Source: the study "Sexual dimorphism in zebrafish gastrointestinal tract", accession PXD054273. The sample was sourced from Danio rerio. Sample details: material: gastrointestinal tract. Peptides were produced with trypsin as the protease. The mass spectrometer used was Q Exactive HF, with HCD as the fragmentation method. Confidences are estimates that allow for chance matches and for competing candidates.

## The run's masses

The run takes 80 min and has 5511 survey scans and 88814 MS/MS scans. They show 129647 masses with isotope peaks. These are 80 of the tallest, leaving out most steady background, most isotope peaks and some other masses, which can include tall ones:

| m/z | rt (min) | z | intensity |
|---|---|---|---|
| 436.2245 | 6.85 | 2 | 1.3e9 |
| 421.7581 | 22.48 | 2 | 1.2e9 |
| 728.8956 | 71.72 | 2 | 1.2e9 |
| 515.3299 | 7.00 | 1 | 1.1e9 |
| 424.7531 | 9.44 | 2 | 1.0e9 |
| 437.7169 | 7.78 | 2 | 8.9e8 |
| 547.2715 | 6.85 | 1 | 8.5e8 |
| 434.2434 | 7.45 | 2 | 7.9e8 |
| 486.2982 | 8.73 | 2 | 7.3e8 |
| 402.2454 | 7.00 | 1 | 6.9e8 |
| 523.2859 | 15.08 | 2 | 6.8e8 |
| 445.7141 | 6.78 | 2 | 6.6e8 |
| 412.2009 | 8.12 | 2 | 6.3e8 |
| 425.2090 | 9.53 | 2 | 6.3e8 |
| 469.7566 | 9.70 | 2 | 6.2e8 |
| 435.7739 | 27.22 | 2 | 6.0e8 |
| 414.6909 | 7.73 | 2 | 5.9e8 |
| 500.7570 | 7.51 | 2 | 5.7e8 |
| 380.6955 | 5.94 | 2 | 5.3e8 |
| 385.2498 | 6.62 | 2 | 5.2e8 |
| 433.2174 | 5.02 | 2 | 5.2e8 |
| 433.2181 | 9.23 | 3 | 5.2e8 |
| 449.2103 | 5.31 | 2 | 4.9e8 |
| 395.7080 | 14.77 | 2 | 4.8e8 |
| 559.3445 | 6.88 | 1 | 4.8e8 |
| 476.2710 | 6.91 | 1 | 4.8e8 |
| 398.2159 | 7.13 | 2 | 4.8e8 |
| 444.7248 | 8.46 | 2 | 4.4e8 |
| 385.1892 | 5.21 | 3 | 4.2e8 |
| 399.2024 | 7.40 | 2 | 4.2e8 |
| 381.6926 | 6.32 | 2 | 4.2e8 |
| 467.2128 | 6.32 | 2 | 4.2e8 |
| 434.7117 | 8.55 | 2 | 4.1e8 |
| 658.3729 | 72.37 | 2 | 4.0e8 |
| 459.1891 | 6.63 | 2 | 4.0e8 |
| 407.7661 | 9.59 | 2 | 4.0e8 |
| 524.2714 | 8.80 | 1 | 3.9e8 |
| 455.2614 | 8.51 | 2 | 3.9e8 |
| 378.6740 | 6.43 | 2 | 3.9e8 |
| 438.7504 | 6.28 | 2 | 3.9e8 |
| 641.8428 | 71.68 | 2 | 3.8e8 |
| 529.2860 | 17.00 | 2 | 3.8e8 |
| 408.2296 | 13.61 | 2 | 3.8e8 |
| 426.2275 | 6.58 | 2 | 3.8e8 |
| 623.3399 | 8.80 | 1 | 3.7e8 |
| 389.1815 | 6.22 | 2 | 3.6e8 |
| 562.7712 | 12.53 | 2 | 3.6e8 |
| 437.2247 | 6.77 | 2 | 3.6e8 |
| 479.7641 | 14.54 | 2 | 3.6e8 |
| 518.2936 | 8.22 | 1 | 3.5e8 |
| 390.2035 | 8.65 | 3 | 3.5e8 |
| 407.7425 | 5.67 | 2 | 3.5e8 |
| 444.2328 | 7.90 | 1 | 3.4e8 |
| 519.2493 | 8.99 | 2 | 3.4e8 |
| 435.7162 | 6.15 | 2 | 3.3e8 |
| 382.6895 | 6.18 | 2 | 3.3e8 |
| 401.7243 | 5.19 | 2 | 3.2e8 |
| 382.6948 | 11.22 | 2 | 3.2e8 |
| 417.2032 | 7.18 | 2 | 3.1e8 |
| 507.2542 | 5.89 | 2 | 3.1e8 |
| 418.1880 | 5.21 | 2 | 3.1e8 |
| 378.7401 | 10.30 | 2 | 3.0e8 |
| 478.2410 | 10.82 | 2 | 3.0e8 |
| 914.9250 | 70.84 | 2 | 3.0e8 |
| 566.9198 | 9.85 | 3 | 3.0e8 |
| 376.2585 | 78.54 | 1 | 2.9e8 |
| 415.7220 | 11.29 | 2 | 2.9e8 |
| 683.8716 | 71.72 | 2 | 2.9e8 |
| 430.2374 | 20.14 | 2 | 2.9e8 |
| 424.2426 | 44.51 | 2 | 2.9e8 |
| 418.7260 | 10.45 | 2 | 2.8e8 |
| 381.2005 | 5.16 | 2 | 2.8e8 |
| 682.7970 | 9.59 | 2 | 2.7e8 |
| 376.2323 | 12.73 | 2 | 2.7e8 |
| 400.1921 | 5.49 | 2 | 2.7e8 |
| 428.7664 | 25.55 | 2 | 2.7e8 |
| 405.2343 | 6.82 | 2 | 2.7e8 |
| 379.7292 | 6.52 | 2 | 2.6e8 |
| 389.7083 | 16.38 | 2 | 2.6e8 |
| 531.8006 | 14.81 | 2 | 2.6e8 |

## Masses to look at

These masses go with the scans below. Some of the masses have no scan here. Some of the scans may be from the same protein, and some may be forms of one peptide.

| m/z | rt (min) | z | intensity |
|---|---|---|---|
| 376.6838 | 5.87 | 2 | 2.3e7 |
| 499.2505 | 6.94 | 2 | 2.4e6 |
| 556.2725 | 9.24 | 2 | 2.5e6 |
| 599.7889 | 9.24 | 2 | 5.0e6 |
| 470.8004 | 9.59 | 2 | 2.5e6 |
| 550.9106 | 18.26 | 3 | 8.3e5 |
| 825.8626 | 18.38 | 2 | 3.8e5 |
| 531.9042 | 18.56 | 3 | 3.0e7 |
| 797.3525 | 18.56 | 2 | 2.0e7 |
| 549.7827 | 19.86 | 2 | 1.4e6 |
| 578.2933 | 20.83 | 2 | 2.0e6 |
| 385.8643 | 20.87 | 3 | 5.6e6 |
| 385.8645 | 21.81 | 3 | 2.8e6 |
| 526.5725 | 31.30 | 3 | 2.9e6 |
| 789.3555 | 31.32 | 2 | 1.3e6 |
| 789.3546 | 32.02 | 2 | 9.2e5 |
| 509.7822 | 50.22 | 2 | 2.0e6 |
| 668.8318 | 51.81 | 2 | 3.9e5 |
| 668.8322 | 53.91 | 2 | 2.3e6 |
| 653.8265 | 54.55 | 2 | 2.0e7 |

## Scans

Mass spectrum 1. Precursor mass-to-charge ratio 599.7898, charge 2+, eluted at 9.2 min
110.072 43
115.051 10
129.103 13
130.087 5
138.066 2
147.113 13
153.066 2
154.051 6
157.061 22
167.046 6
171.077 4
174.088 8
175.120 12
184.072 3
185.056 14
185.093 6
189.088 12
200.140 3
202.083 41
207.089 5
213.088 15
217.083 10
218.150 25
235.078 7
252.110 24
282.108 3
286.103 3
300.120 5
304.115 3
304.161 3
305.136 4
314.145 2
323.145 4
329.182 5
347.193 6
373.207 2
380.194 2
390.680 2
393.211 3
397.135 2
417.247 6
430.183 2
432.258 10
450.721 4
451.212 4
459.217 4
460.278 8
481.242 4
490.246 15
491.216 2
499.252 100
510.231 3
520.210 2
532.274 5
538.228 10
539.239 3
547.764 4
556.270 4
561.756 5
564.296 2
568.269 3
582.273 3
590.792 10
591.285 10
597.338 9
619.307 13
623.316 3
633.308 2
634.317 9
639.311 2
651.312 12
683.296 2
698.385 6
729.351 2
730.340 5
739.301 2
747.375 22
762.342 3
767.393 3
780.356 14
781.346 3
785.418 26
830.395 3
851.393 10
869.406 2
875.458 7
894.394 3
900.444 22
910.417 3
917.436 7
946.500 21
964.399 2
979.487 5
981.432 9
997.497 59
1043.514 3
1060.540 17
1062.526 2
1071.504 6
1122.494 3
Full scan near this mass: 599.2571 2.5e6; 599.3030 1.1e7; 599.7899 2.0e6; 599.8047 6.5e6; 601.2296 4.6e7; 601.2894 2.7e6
Fragment ions: H immonium (110.072) | y1-H2O (129.103) | y1-NH3 (130.087) | y1 (147.113) | internal-ST-H2O (171.077) | a2 (174.088) | b2-H2O (184.072) | b2-NH3 (185.056) | internal-PD-CO (185.093) | internal-ST (189.088) | y2-H2O (200.140) | b2 (202.083) | internal-PD (213.088) | y2 (218.150) | b3-NH3 (282.108) | internal-DST-H2O (286.103) | internal-PDS (300.120) | internal-DST (304.115) | y3-H2O (329.182) | y3 (347.193) | internal-HIE (380.194) | y7 2+ (393.211) | b4-NH3 (397.135) | y8 2+ (450.721) | y4 (460.278) | internal-THIE (481.242) | y9-H2O 2+ (490.246) | b9 2+ (491.216) | y9 2+ (499.252) | internal-PDSTH (538.228) | y10-NH3 2+ (547.764) | y10 2+ (556.270) | y5 (597.338) | internal-PDSTHI (651.312) | y6 (698.385) | b7 (739.301) | y7 (785.418) | y8 (900.444) | b9-NH3 (964.399) | y9-H2O (979.487) | b9 (981.432) | y9 (997.497)
Peptide call: SNPDSTHIEAK (very strong, 99%)

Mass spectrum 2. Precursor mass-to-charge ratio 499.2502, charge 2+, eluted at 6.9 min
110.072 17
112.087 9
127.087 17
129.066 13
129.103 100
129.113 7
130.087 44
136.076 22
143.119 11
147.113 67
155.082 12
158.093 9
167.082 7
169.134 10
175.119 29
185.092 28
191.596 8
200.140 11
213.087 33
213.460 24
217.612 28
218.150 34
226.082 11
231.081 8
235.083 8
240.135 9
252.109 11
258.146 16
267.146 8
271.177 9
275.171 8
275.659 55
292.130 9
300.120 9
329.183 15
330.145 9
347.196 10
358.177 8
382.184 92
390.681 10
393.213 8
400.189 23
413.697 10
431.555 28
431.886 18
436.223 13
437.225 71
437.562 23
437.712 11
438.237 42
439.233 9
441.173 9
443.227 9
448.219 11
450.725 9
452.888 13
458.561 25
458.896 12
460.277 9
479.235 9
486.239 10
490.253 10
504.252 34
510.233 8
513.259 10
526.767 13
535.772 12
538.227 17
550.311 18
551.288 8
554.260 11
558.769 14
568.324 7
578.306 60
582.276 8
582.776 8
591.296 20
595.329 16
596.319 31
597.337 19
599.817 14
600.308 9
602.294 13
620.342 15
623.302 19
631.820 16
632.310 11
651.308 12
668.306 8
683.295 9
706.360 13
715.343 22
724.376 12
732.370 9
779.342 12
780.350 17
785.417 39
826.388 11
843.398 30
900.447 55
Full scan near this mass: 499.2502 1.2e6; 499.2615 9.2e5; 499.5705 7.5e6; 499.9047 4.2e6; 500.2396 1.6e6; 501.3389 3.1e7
Against scan 1, the neutral mass is about 201.08 Da lighter. Shared peaks include scan 1's y2, y3, y4, y5, y7, y7 2+, y8 and y8 2+. Shifted by that mass, divided by the ion's charge: scan 1's b7 to 538.227 (b5 here), b9 to 780.350 (b7 here), b9 2+ to 390.681 (b7 2+ here).
Fragment ions: H immonium (110.072) | y1-H2O (129.103) | y1-NH3 (130.087) | y1 (147.113) | a2 (185.092) | y2-H2O (200.140) | b2 (213.087) | y2 (218.150) | b3 (300.120) | y3-H2O (329.183) | y3 (347.196) | b7 2+ (390.681) | y7 2+ (393.213) | internal-STHI (439.233) | internal-DSTH (441.173) | y8 2+ (450.725) | y4 (460.277) | a5 (510.233) | b5 (538.227) | y5 (597.337) | b6 (651.308) | b7 (780.350) | y7 (785.417) | y8 (900.447)
Peptide call: PDSTHIEAK (very strong, 99%)

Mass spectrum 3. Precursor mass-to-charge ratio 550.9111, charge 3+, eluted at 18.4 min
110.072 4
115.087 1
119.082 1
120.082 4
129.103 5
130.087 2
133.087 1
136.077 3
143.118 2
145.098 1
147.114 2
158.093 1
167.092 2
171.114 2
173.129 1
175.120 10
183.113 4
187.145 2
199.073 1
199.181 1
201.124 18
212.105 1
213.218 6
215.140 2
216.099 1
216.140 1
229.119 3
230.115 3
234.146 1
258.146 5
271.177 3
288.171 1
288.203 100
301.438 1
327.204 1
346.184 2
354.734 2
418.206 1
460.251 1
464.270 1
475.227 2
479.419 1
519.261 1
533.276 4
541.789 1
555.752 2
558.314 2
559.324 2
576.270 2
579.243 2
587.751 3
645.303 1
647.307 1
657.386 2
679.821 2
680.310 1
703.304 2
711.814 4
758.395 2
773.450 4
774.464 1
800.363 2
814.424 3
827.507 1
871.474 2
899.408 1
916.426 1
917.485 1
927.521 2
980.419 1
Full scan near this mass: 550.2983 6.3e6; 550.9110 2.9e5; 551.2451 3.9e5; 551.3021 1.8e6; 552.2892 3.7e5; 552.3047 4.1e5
Fragment ions: H immonium (110.072) | F immonium (120.082) | y1-NH3 (158.093) | y1 (175.120) | a2 (201.124) | b2 (229.119) | y3 (418.206) | y4 (519.261) | y9-CH4SO 2+ (555.752) | y9-NH3 2+ (579.243) | y9 2+ (587.751) | y5 (647.307) | y11-NH3 2+ (703.304) | y11 2+ (711.814) | y8 (980.419)
Peptide call: DLTFH[Carbamidomethyl]GEM[Oxidation]QTENR (weak, 40%); else DLTFHGEM[Oxidation]QTE[Carbamidomethyl]NR (very weak, 20%); else DLTFHGE[Carbamidomethyl]M[Oxidation]QTENR (very weak, 5%); else anything else (very weak, 35%)

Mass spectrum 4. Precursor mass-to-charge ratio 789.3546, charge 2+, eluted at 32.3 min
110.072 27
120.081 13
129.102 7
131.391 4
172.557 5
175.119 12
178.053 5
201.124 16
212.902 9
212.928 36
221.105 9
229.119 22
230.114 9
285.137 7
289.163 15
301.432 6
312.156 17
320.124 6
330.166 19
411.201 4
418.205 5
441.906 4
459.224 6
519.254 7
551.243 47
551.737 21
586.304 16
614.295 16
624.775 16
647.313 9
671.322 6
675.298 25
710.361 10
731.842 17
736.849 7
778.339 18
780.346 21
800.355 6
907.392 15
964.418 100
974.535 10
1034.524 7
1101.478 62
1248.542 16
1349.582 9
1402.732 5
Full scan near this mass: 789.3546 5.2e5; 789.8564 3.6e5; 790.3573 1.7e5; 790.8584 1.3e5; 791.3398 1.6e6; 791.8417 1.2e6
Fragment ions: H immonium (110.072) | F immonium (120.081) | y1 (175.119) | a2 (201.124) | b2 (229.119) | internal-QT (230.114) | internal-FH (285.137) | y2 (289.163) | b3-H2O (312.156) | b3 (330.166) | y3 (418.205) | b4-H2O (459.224) | y4 (519.254) | y9 2+ (551.243) | a5 (586.304) | b5 (614.295) | y10 2+ (624.775) | y5 (647.313) | b6 (671.322) | y11 2+ (675.298) | y12 2+ (731.842) | precursor-H2O 2+ (780.346) | b7 (800.355) | y7 (907.392) | y8 (964.418) | y9 (1101.478) | y10 (1248.542) | y11 (1349.582)
Peptide call: DLTFHGEMQTENR (very strong, 99%)

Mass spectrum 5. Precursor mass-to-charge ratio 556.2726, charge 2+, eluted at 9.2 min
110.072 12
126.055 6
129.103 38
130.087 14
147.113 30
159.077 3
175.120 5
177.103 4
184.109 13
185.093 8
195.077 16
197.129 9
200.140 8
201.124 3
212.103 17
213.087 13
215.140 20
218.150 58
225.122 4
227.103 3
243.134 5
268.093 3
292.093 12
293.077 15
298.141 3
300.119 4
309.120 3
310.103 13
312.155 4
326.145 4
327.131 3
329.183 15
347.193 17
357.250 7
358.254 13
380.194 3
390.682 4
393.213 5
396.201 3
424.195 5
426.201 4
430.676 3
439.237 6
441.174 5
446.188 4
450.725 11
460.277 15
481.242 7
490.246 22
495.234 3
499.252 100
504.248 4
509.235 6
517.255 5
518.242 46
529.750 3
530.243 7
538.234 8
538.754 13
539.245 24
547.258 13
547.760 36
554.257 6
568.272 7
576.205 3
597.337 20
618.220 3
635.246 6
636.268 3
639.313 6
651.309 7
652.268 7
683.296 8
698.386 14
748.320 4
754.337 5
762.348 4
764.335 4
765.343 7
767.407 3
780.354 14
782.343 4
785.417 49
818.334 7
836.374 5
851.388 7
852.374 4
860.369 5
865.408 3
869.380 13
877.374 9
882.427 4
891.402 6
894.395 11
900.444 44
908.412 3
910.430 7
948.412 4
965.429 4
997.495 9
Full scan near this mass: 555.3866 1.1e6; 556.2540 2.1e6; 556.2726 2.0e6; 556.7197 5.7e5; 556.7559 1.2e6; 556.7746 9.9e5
Against scan 1, the neutral mass is about 87.03 Da lighter. The two peak together, so the shorter may have broken off the longer in the ion source. Recurring here: that scan's y5, y6, y7, y7 2+, y8, y8 2+, y9 and y9 2+. Shifted by that mass: that scan's b7 to 652.268 (b6 here), b9 to 894.395 (b8 here).
Fragment ions: H immonium (110.072) | y1-H2O (129.103) | y1-NH3 (130.087) | y1 (147.113) | a2 (184.109) | internal-PD-CO (185.093) | b2-NH3 (195.077) | y2-H2O (200.140) | y2-NH3 (201.124) | b2 (212.103) | internal-PD (213.087) | internal-IE-CO (215.140) | y2 (218.150) | internal-IE-H2O (225.122) | internal-IE (243.134) | internal-PDS (300.119) | b3-H2O (309.120) | b3-NH3 (310.103) | internal-STH (326.145) | b3 (327.131) | y3-H2O (329.183) | y3 (347.193) | internal-HIE (380.194) | y7 2+ (393.213) | internal-DSTH (441.174) | y8 2+ (450.725) | y4 (460.277) | internal-THIE (481.242) | y9-H2O 2+ (490.246) | y9 2+ (499.252) | precursor-NH3 2+ (547.760) | y5 (597.337) | b6-NH3 (635.246) | internal-PDSTHI (651.309) | b6 (652.268) | y6 (698.386) | b7-NH3 (748.320) | y7-H2O (767.407) | y7 (785.417) | b8-NH3 (877.374) | y8-H2O (882.427) | b8 (894.395) | y8 (900.444) | b9-NH3 (948.412) | b9 (965.429) | y9 (997.495)
Peptide call: NPDSTHIEAK (very strong, 99%)

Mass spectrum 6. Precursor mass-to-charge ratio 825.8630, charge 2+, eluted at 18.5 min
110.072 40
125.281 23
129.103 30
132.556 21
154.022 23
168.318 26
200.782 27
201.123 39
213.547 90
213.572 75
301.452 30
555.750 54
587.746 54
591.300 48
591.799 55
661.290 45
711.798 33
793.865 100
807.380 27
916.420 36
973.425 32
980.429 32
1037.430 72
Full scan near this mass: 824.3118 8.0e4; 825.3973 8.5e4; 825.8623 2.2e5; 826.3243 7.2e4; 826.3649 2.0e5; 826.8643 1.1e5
Fragment ions: H immonium (110.072) | a2 (201.123) | y9-CH4SO 2+ (555.750) | y9 2+ (587.746) | y10 2+ (661.290) | y11 2+ (711.798) | precursor-CH4SO 2+ (793.865) | y7 (980.429) | y8 (1037.430)
Peptide call: DLTFHGEM[Oxidation]QTE[Carbamidomethyl]NR (very weak, 20%); else DLTFHGE[Carbamidomethyl]M[Oxidation]QTENR (very weak, 20%); else anything else (weak, 60%)

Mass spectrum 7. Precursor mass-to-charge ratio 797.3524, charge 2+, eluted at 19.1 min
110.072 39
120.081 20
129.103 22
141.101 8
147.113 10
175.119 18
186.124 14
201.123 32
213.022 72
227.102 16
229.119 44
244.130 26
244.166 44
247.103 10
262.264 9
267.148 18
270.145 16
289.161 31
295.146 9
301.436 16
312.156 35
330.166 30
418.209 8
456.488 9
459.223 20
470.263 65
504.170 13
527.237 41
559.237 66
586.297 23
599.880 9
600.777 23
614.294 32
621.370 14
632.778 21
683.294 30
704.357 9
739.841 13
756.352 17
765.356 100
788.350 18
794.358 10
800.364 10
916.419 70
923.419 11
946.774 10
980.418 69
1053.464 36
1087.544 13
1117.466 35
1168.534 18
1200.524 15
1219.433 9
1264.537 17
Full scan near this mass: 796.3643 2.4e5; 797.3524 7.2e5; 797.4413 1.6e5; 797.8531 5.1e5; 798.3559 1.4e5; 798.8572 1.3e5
Against scan 4, the neutral mass is about 16.00 Da heavier. The peaks in common include that scan's b2, b3, b5, b7, y1, y2 and y3. Moved by the same mass, divided by the ion's charge: scan 4's y8 to 980.418, y9 to 1117.466, y9 2+ to 559.237, y10 to 1264.537, y10 2+ to 632.778.
Fragment ions: H immonium (110.072) | F immonium (120.081) | y1 (175.119) | a2 (201.123) | b2 (229.119) | y2 (289.161) | b3-H2O (312.156) | b3 (330.166) | y3 (418.209) | b4-H2O (459.223) | y9-CH4SO 2+ (527.237) | y9 2+ (559.237) | a5 (586.297) | y10-CH4SO 2+ (600.777) | b5 (614.294) | y10 2+ (632.778) | y11 2+ (683.294) | y12 2+ (739.841) | precursor-CH4SO 2+ (765.356) | precursor-H2O 2+ (788.350) | y6 (794.358) | b7 (800.364) | y8-CH4SO (916.419) | y8 (980.418) | y9 (1117.466) | y10 (1264.537)
Peptide call: DLTFHGEM[Oxidation]QTENR (very strong, 99%)

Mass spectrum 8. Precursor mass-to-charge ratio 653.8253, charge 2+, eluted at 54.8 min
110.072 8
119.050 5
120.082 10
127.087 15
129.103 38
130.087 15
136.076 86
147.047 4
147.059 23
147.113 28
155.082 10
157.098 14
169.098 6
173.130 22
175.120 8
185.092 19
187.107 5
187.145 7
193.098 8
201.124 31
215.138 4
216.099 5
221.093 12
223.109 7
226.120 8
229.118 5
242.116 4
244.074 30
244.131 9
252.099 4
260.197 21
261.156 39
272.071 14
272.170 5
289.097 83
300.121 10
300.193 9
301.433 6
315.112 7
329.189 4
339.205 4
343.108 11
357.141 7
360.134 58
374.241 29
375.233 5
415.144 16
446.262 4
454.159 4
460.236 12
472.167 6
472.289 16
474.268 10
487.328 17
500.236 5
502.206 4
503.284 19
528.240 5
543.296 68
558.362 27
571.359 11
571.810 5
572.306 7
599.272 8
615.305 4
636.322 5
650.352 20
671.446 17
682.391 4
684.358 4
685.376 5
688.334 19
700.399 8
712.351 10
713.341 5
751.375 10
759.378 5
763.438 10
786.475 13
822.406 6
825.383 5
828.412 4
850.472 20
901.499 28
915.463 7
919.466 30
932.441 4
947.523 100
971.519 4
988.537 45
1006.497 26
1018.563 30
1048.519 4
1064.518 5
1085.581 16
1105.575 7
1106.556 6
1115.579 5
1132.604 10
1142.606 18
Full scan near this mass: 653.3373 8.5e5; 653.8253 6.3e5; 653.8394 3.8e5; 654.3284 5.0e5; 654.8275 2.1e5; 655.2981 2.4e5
Fragment ions: F immonium (120.082) | y1-H2O (129.103) | y1-NH3 (130.087) | a1 (147.059) | y1 (147.113) | y2 (260.197) | b2-NH3 (272.071) | b2 (289.097) | b3-NH3 (343.108) | b3 (360.134) | y4 (446.262) | y9 2+ (474.268) | y5 (503.284) | y6 (650.352) | y7 (763.438) | y8 (850.472) | b9 (932.441) | y9 (947.523) | y10 (1018.563) | y11-NH3 (1115.579) | y11 (1132.604)
Peptide call: [Carbamyl]-MNAPSLFGADIK (moderate, 75%); else anything else (very weak, 25%)

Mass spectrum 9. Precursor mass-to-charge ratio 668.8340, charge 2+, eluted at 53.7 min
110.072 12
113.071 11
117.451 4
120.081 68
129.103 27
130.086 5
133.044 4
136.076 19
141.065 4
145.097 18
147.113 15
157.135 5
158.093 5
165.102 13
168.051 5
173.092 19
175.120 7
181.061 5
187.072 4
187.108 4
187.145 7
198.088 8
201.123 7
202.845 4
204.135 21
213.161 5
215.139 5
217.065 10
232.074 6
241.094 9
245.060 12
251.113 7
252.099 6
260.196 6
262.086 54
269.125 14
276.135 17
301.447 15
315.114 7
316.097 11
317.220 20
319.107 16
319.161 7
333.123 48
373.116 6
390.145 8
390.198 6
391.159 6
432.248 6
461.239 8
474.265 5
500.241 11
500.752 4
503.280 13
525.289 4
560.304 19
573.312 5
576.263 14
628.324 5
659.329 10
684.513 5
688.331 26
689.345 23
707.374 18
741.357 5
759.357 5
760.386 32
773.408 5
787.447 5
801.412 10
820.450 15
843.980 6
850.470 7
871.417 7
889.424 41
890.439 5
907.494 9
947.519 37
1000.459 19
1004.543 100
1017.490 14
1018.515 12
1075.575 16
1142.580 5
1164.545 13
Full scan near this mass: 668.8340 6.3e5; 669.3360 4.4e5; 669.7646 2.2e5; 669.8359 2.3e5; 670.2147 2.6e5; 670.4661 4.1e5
Fragment ions: F immonium (120.081) | y1-H2O (129.103) | y1-NH3 (130.086) | y1 (147.113) | b2-CH4SO (198.088) | b2-NH3 (245.060) | y2 (260.196) | b2 (262.086) | b3-CH4SO (269.125) | internal-FGA (276.135) | b3-H2O (315.114) | b3-NH3 (316.097) | b3 (333.123) | y3 (432.248) | y4 (503.280) | y5 (560.304) | y6 (707.374) | b7-H2O (759.357) | y7 (820.450) | y8 (907.494) | y9 (1004.543) | y10 (1075.575)
Peptide call: M[Oxidation]NAPSLFGAD[Carbamidomethyl]IK (moderate, 70%); else anything else (very weak, 30%)

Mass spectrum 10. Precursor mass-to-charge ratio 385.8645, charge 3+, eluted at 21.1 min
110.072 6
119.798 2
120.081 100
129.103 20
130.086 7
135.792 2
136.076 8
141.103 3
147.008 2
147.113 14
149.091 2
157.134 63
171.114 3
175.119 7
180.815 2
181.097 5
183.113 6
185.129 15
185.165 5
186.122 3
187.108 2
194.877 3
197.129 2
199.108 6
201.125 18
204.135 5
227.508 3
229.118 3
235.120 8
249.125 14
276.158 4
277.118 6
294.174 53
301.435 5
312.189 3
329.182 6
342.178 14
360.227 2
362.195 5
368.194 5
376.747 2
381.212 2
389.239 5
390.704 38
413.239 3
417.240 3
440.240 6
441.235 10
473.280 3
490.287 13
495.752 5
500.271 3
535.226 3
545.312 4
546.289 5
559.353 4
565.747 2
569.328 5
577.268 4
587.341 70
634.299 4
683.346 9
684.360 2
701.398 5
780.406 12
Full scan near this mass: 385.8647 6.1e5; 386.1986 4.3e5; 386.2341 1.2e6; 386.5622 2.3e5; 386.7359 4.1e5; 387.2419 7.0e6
Fragment ions: H immonium (110.072) | F immonium (120.081) | y1-H2O (129.103) | y1-NH3 (130.086) | y1 (147.113) | a2 (249.125) | b2 (277.118) | y5 2+ (342.178) | y3 (360.227) | y6 2+ (390.704) | y7 2+ (440.240) | y8-H2O 2+ (495.752) | internal-PHE[Carbamidomethyl]N (535.226) | y4 (546.289) | internal-PHE[Carbamidomethyl]NV (634.299) | y5 (683.346) | y6 (780.406)
Peptide call: FEVPHE[Carbamidomethyl]NVK (moderate, 70%); else anything else (very weak, 30%)

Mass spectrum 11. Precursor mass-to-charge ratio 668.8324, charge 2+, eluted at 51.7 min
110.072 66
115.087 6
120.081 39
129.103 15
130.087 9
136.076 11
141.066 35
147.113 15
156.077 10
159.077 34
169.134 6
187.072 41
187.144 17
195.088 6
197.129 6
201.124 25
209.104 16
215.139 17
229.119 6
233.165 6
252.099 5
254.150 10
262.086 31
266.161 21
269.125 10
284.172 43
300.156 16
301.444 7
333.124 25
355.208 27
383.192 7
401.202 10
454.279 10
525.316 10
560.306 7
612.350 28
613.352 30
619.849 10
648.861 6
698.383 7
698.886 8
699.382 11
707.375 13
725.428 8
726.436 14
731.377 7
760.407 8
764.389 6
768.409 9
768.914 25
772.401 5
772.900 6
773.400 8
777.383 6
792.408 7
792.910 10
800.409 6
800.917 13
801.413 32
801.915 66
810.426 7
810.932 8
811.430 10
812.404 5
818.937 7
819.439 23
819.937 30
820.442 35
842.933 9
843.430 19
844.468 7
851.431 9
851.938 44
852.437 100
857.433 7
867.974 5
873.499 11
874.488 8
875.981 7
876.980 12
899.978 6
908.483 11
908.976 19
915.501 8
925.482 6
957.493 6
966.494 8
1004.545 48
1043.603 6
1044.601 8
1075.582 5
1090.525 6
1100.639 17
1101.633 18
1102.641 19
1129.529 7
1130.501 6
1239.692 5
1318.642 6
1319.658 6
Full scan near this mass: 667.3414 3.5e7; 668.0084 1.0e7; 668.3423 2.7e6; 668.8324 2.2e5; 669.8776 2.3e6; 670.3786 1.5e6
Fragment ions: F immonium (120.081) | y1-H2O (129.103) | y1-NH3 (130.087) | y1 (147.113) | b2 (262.086) | b3-CH4SO (269.125) | b3 (333.124) | y5 (560.306) | y6 (707.375) | y9 (1004.545) | y10 (1075.582)
Peptide call: M[Oxidation]NAPSLFGAD[Carbamidomethyl]IK (very weak, 35%); else anything else (moderate, 65%)

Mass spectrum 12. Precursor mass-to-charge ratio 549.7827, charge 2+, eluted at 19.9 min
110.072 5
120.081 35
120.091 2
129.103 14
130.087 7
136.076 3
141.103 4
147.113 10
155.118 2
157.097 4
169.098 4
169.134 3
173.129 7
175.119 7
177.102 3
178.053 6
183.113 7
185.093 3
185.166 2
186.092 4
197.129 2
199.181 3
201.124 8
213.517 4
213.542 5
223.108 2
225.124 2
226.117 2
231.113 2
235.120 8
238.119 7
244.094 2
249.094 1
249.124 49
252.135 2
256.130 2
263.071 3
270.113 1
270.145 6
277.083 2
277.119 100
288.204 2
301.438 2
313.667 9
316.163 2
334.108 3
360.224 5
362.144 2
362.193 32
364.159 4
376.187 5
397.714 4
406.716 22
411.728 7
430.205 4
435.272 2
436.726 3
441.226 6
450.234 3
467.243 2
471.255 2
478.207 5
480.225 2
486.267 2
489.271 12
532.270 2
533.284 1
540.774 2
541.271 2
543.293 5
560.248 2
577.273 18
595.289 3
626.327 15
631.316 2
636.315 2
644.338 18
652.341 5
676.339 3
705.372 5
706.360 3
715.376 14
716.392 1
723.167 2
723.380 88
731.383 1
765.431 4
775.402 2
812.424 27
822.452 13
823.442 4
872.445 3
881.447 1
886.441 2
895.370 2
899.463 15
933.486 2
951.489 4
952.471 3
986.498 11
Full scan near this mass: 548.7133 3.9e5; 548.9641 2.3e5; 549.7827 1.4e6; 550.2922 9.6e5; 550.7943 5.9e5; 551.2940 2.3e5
Fragment ions: H immonium (110.072) | F immonium (120.081) | y1-H2O (129.103) | y1-NH3 (130.087) | y1 (147.113) | internal-VP-CO (169.134) | internal-VP (197.129) | internal-PH (235.120) | internal-EN (244.094) | a2 (249.124) | b2 (277.119) | y5 2+ (313.667) | y3 (360.224) | y6 2+ (362.193) | b3 (376.187) | y7 2+ (411.728) | y8-H2O 2+ (467.243) | y4-H2O (471.255) | internal-PHEN (478.207) | y4 (489.271) | precursor-H2O 2+ (540.774) | precursor-NH3 2+ (541.271) | internal-PHENV (577.273) | y5 (626.327) | y6-H2O (705.372) | y6 (723.380) | y7 (822.452) | y8-H2O (933.486) | y8 (951.489)
Peptide call: FEVPHENVK (very strong, 99%)

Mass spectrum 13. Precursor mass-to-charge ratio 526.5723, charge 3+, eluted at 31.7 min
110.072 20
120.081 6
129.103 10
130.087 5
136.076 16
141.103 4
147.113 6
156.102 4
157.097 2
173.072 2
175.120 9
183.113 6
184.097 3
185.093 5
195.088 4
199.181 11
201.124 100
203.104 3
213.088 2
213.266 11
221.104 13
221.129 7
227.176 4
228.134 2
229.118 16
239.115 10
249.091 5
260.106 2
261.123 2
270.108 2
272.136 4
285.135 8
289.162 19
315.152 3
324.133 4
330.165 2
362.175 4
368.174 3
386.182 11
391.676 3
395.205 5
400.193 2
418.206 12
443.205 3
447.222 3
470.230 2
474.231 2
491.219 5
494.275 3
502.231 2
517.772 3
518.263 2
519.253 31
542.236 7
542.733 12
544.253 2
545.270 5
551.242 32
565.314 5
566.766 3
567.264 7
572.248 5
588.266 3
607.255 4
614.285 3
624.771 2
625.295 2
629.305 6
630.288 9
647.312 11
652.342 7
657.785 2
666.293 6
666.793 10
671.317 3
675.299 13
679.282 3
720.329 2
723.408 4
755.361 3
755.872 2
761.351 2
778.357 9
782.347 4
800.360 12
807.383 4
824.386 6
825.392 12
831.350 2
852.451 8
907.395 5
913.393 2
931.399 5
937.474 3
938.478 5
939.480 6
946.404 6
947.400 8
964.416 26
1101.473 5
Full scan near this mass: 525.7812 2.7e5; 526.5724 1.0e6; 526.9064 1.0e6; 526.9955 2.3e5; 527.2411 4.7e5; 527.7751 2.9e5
Same neutral mass as scan 4, in a different charge state. Shared peaks include that scan's y4, y5, y7, y8, y9, y9 2+, y10 2+ and y11 2+.
Fragment ions: H immonium (110.072) | F immonium (120.081) | y1 (175.120) | internal-HG (195.088) | a2 (201.124) | b2 (229.118) | internal-MQ (260.106) | y2-NH3 (272.136) | internal-FH (285.135) | y2 (289.162) | y5-H2O 2+ (315.152) | internal-HGE (324.133) | b3 (330.165) | internal-TFH-H2O (368.174) | internal-TFH (386.182) | b7-H2O 2+ (391.676) | y3-H2O (400.193) | y3 (418.206) | internal-TFHG (443.205) | y4-NH3 (502.231) | y4 (519.253) | y9-H2O 2+ (542.236) | y9-NH3 2+ (542.733) | y9 2+ (551.242) | b10-NH3 2+ (572.248) | y10 2+ (624.771) | y5-H2O (629.305) | y5-NH3 (630.288) | y5 (647.312) | y11-H2O 2+ (666.293) | y11-NH3 2+ (666.793) | b6 (671.317) | y11 2+ (675.299) | y6 (778.357) | b7-H2O (782.347) | b7 (800.360) | y7 (907.395) | b8-H2O (913.393) | b8 (931.399) | y8-H2O (946.404) | y8-NH3 (947.400) | y8 (964.416) | y9 (1101.473)
Peptide call: DLTFHGEMQTENR (very strong, 99%)

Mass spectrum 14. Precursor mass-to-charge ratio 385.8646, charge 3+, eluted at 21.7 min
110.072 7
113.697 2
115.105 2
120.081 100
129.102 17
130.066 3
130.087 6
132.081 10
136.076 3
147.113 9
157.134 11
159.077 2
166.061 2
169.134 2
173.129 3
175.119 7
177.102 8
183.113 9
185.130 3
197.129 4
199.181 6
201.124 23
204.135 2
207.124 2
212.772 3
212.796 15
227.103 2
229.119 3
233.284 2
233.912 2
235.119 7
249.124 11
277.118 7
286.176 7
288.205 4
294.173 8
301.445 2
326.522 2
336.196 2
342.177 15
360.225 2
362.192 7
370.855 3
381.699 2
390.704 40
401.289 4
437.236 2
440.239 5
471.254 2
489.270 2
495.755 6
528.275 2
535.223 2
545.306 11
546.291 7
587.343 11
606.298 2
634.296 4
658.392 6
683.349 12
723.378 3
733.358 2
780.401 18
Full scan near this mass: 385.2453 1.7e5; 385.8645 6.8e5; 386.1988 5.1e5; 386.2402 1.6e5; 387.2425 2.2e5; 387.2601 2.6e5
Fragment ions: H immonium (110.072) | F immonium (120.081) | y1-H2O (129.102) | y1-NH3 (130.087) | y1 (147.113) | internal-VP-CO (169.134) | internal-VP (197.129) | internal-EV-CO (201.124) | internal-EV (229.119) | a2 (249.124) | b2 (277.118) | y5 2+ (342.177) | y3 (360.225) | y6-H2O 2+ (381.699) | y6 2+ (390.704) | y7 2+ (440.239) | y4-H2O (471.254) | y4 (489.270) | y8-H2O 2+ (495.755) | internal-PH[Carbamidomethyl]ENV (634.296) | y5 (683.349) | y6 (780.401)
Peptide call: FEVPH[Carbamidomethyl]ENVK (weak, 40%); else FEVPHE[Carbamidomethyl]NVK (very weak, 35%); else anything else (very weak, 25%)

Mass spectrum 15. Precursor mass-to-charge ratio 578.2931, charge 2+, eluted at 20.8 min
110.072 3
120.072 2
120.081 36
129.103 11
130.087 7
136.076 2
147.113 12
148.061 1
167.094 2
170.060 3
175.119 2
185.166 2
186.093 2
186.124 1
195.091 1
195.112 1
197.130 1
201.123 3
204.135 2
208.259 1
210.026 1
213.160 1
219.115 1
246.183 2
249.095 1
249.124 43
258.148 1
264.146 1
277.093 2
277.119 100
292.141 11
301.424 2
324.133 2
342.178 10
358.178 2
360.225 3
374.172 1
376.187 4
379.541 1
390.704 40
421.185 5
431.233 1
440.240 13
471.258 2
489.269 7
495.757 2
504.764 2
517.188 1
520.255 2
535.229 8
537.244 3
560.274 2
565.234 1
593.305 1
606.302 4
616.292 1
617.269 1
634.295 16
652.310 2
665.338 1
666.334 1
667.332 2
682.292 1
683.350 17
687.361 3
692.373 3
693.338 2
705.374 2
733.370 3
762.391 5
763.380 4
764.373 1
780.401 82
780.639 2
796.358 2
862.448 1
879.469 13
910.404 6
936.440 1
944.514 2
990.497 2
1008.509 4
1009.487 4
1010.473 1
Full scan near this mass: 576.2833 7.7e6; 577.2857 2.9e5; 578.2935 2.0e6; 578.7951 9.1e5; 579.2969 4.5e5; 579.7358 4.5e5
Against scan 12, this peptide measures about 57.02 Da heavier. The peaks in common include scan 12's b2, b3, y1, y3 and y4. Moved by the same mass, divided by the ion's charge: scan 12's y5 to 683.350, y5 2+ to 342.178, y6 to 780.401, y6 2+ to 390.704, y7 to 879.469.
Fragment ions: H immonium (110.072) | F immonium (120.081) | y1-H2O (129.103) | y1-NH3 (130.087) | y1 (147.113) | internal-VP (197.130) | y2 (246.183) | a2 (249.124) | internal-PH[Carbamidomethyl]-CO (264.146) | b2 (277.119) | internal-PH[Carbamidomethyl] (292.141) | internal-H[Carbamidomethyl]E (324.133) | y5 2+ (342.178) | b3-H2O (358.178) | y3 (360.225) | b3 (376.187) | y6 2+ (390.704) | internal-PH[Carbamidomethyl]E (421.185) | y7-H2O 2+ (431.233) | y7 2+ (440.240) | y4-H2O (471.258) | y4 (489.269) | y8-H2O 2+ (495.757) | y8 2+ (504.764) | internal-EVPH[Carbamidomethyl] (520.255) | internal-PH[Carbamidomethyl]EN (535.229) | internal-H[Carbamidomethyl]ENV (537.244) | internal-PH[Carbamidomethyl]ENV (634.295) | y5-H2O (665.338) | y5 (683.350) | y6-H2O (762.391) | y6-NH3 (763.380) | y6 (780.401) | b6 (796.358) | y7-NH3 (862.448) | y7 (879.469) | b7 (910.404) | y8-H2O (990.497) | y8 (1008.509) | b8 (1009.487)
Peptide call: FEVPH[Carbamidomethyl]ENVK (strong, 90%)

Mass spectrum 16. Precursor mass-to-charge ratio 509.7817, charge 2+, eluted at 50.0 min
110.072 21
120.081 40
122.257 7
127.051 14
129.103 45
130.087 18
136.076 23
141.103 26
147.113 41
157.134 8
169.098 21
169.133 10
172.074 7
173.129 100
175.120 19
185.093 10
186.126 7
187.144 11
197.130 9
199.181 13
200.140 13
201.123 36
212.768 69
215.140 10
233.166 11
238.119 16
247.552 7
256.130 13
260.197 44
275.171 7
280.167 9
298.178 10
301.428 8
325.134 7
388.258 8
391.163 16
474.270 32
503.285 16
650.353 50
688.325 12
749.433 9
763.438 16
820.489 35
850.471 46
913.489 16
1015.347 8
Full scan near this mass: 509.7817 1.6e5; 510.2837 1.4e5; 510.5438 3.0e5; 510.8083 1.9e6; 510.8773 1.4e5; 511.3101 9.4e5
Fragment ions: F immonium (120.081) | y1-H2O (129.103) | y1-NH3 (130.087) | a2 (141.103) | y1 (147.113) | b2 (169.098) | b3-H2O (238.119) | b3 (256.130) | y2 (260.197) | internal-PSL-H2O (280.167) | internal-PSL (298.178) | internal-FGAD (391.163) | y9 2+ (474.270) | y5 (503.285) | y6 (650.353) | y7 (763.438) | y8 (850.471)
Peptide call: APSLFGADIK (very strong, 99%)

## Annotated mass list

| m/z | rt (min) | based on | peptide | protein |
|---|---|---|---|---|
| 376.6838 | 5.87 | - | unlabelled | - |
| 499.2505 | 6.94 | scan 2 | PDSTHIEAK | Sucrase-isomaltase, intestinal (A0AC58HWA7) |
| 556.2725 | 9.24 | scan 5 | NPDSTHIEAK | Sucrase-isomaltase, intestinal (A0AC58HWA7) |
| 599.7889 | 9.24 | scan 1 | SNPDSTHIEAK | Sucrase-isomaltase, intestinal (A0AC58HWA7) |
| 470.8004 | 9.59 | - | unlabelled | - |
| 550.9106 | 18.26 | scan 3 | DLTFH[Carbamidomethyl]GEM[Oxidation]QTENR (only a guess) | Sucrase-isomaltase, intestinal (A0AC58HWA7), if the peptide is right |
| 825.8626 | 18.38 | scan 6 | DLTFHGEM[Oxidation]QTE[Carbamidomethyl]NR (only a guess) | Sucrase-isomaltase, intestinal (A0AC58HWA7), if the peptide is right |
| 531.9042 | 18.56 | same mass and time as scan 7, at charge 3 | DLTFHGEM[Oxidation]QTENR | Sucrase-isomaltase, intestinal (A0AC58HWA7) |
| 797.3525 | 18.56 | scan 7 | DLTFHGEM[Oxidation]QTENR | Sucrase-isomaltase, intestinal (A0AC58HWA7) |
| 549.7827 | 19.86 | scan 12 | FEVPHENVK | Sucrase-isomaltase, intestinal (A0AC58HWA7) |
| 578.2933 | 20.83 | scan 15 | FEVPH[Carbamidomethyl]ENVK | Sucrase-isomaltase, intestinal (A0AC58HWA7) |
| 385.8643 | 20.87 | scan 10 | FEVPHE[Carbamidomethyl]NVK (uncertain) | Sucrase-isomaltase, intestinal (A0AC58HWA7), if the peptide is right |
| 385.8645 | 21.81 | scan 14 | FEVPH[Carbamidomethyl]ENVK (only a guess) | Sucrase-isomaltase, intestinal (A0AC58HWA7), if the peptide is right |
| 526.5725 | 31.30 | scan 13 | DLTFHGEMQTENR | Sucrase-isomaltase, intestinal (A0AC58HWA7) |
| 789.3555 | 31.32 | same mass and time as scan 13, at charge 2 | DLTFHGEMQTENR | Sucrase-isomaltase, intestinal (A0AC58HWA7) |
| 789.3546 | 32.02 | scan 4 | DLTFHGEMQTENR | Sucrase-isomaltase, intestinal (A0AC58HWA7) |
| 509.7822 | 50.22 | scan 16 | APSLFGADIK | Sucrase-isomaltase, intestinal (A0AC58HWA7) |
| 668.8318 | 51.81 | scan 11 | M[Oxidation]NAPSLFGAD[Carbamidomethyl]IK (only a guess) | Sucrase-isomaltase, intestinal (A0AC58HWA7), if the peptide is right |
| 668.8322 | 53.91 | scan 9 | M[Oxidation]NAPSLFGAD[Carbamidomethyl]IK (uncertain) | Sucrase-isomaltase, intestinal (A0AC58HWA7), if the peptide is right |
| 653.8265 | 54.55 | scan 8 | [Carbamyl]-MNAPSLFGADIK (uncertain) | Sucrase-isomaltase, intestinal (A0AC58HWA7), if the peptide is right |

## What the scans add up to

- Scans 1, 2, 4, 5, 7, 12, 13, 15 and 16: 6 peptides of Sucrase-isomaltase, intestinal (si, A0AC58HWA7). These scans cover residues 107-117, 123-145 and 158-166 of its 1809 residues. Scans 3, 6, 8, 9, 10, 11 and 14 may belong here too.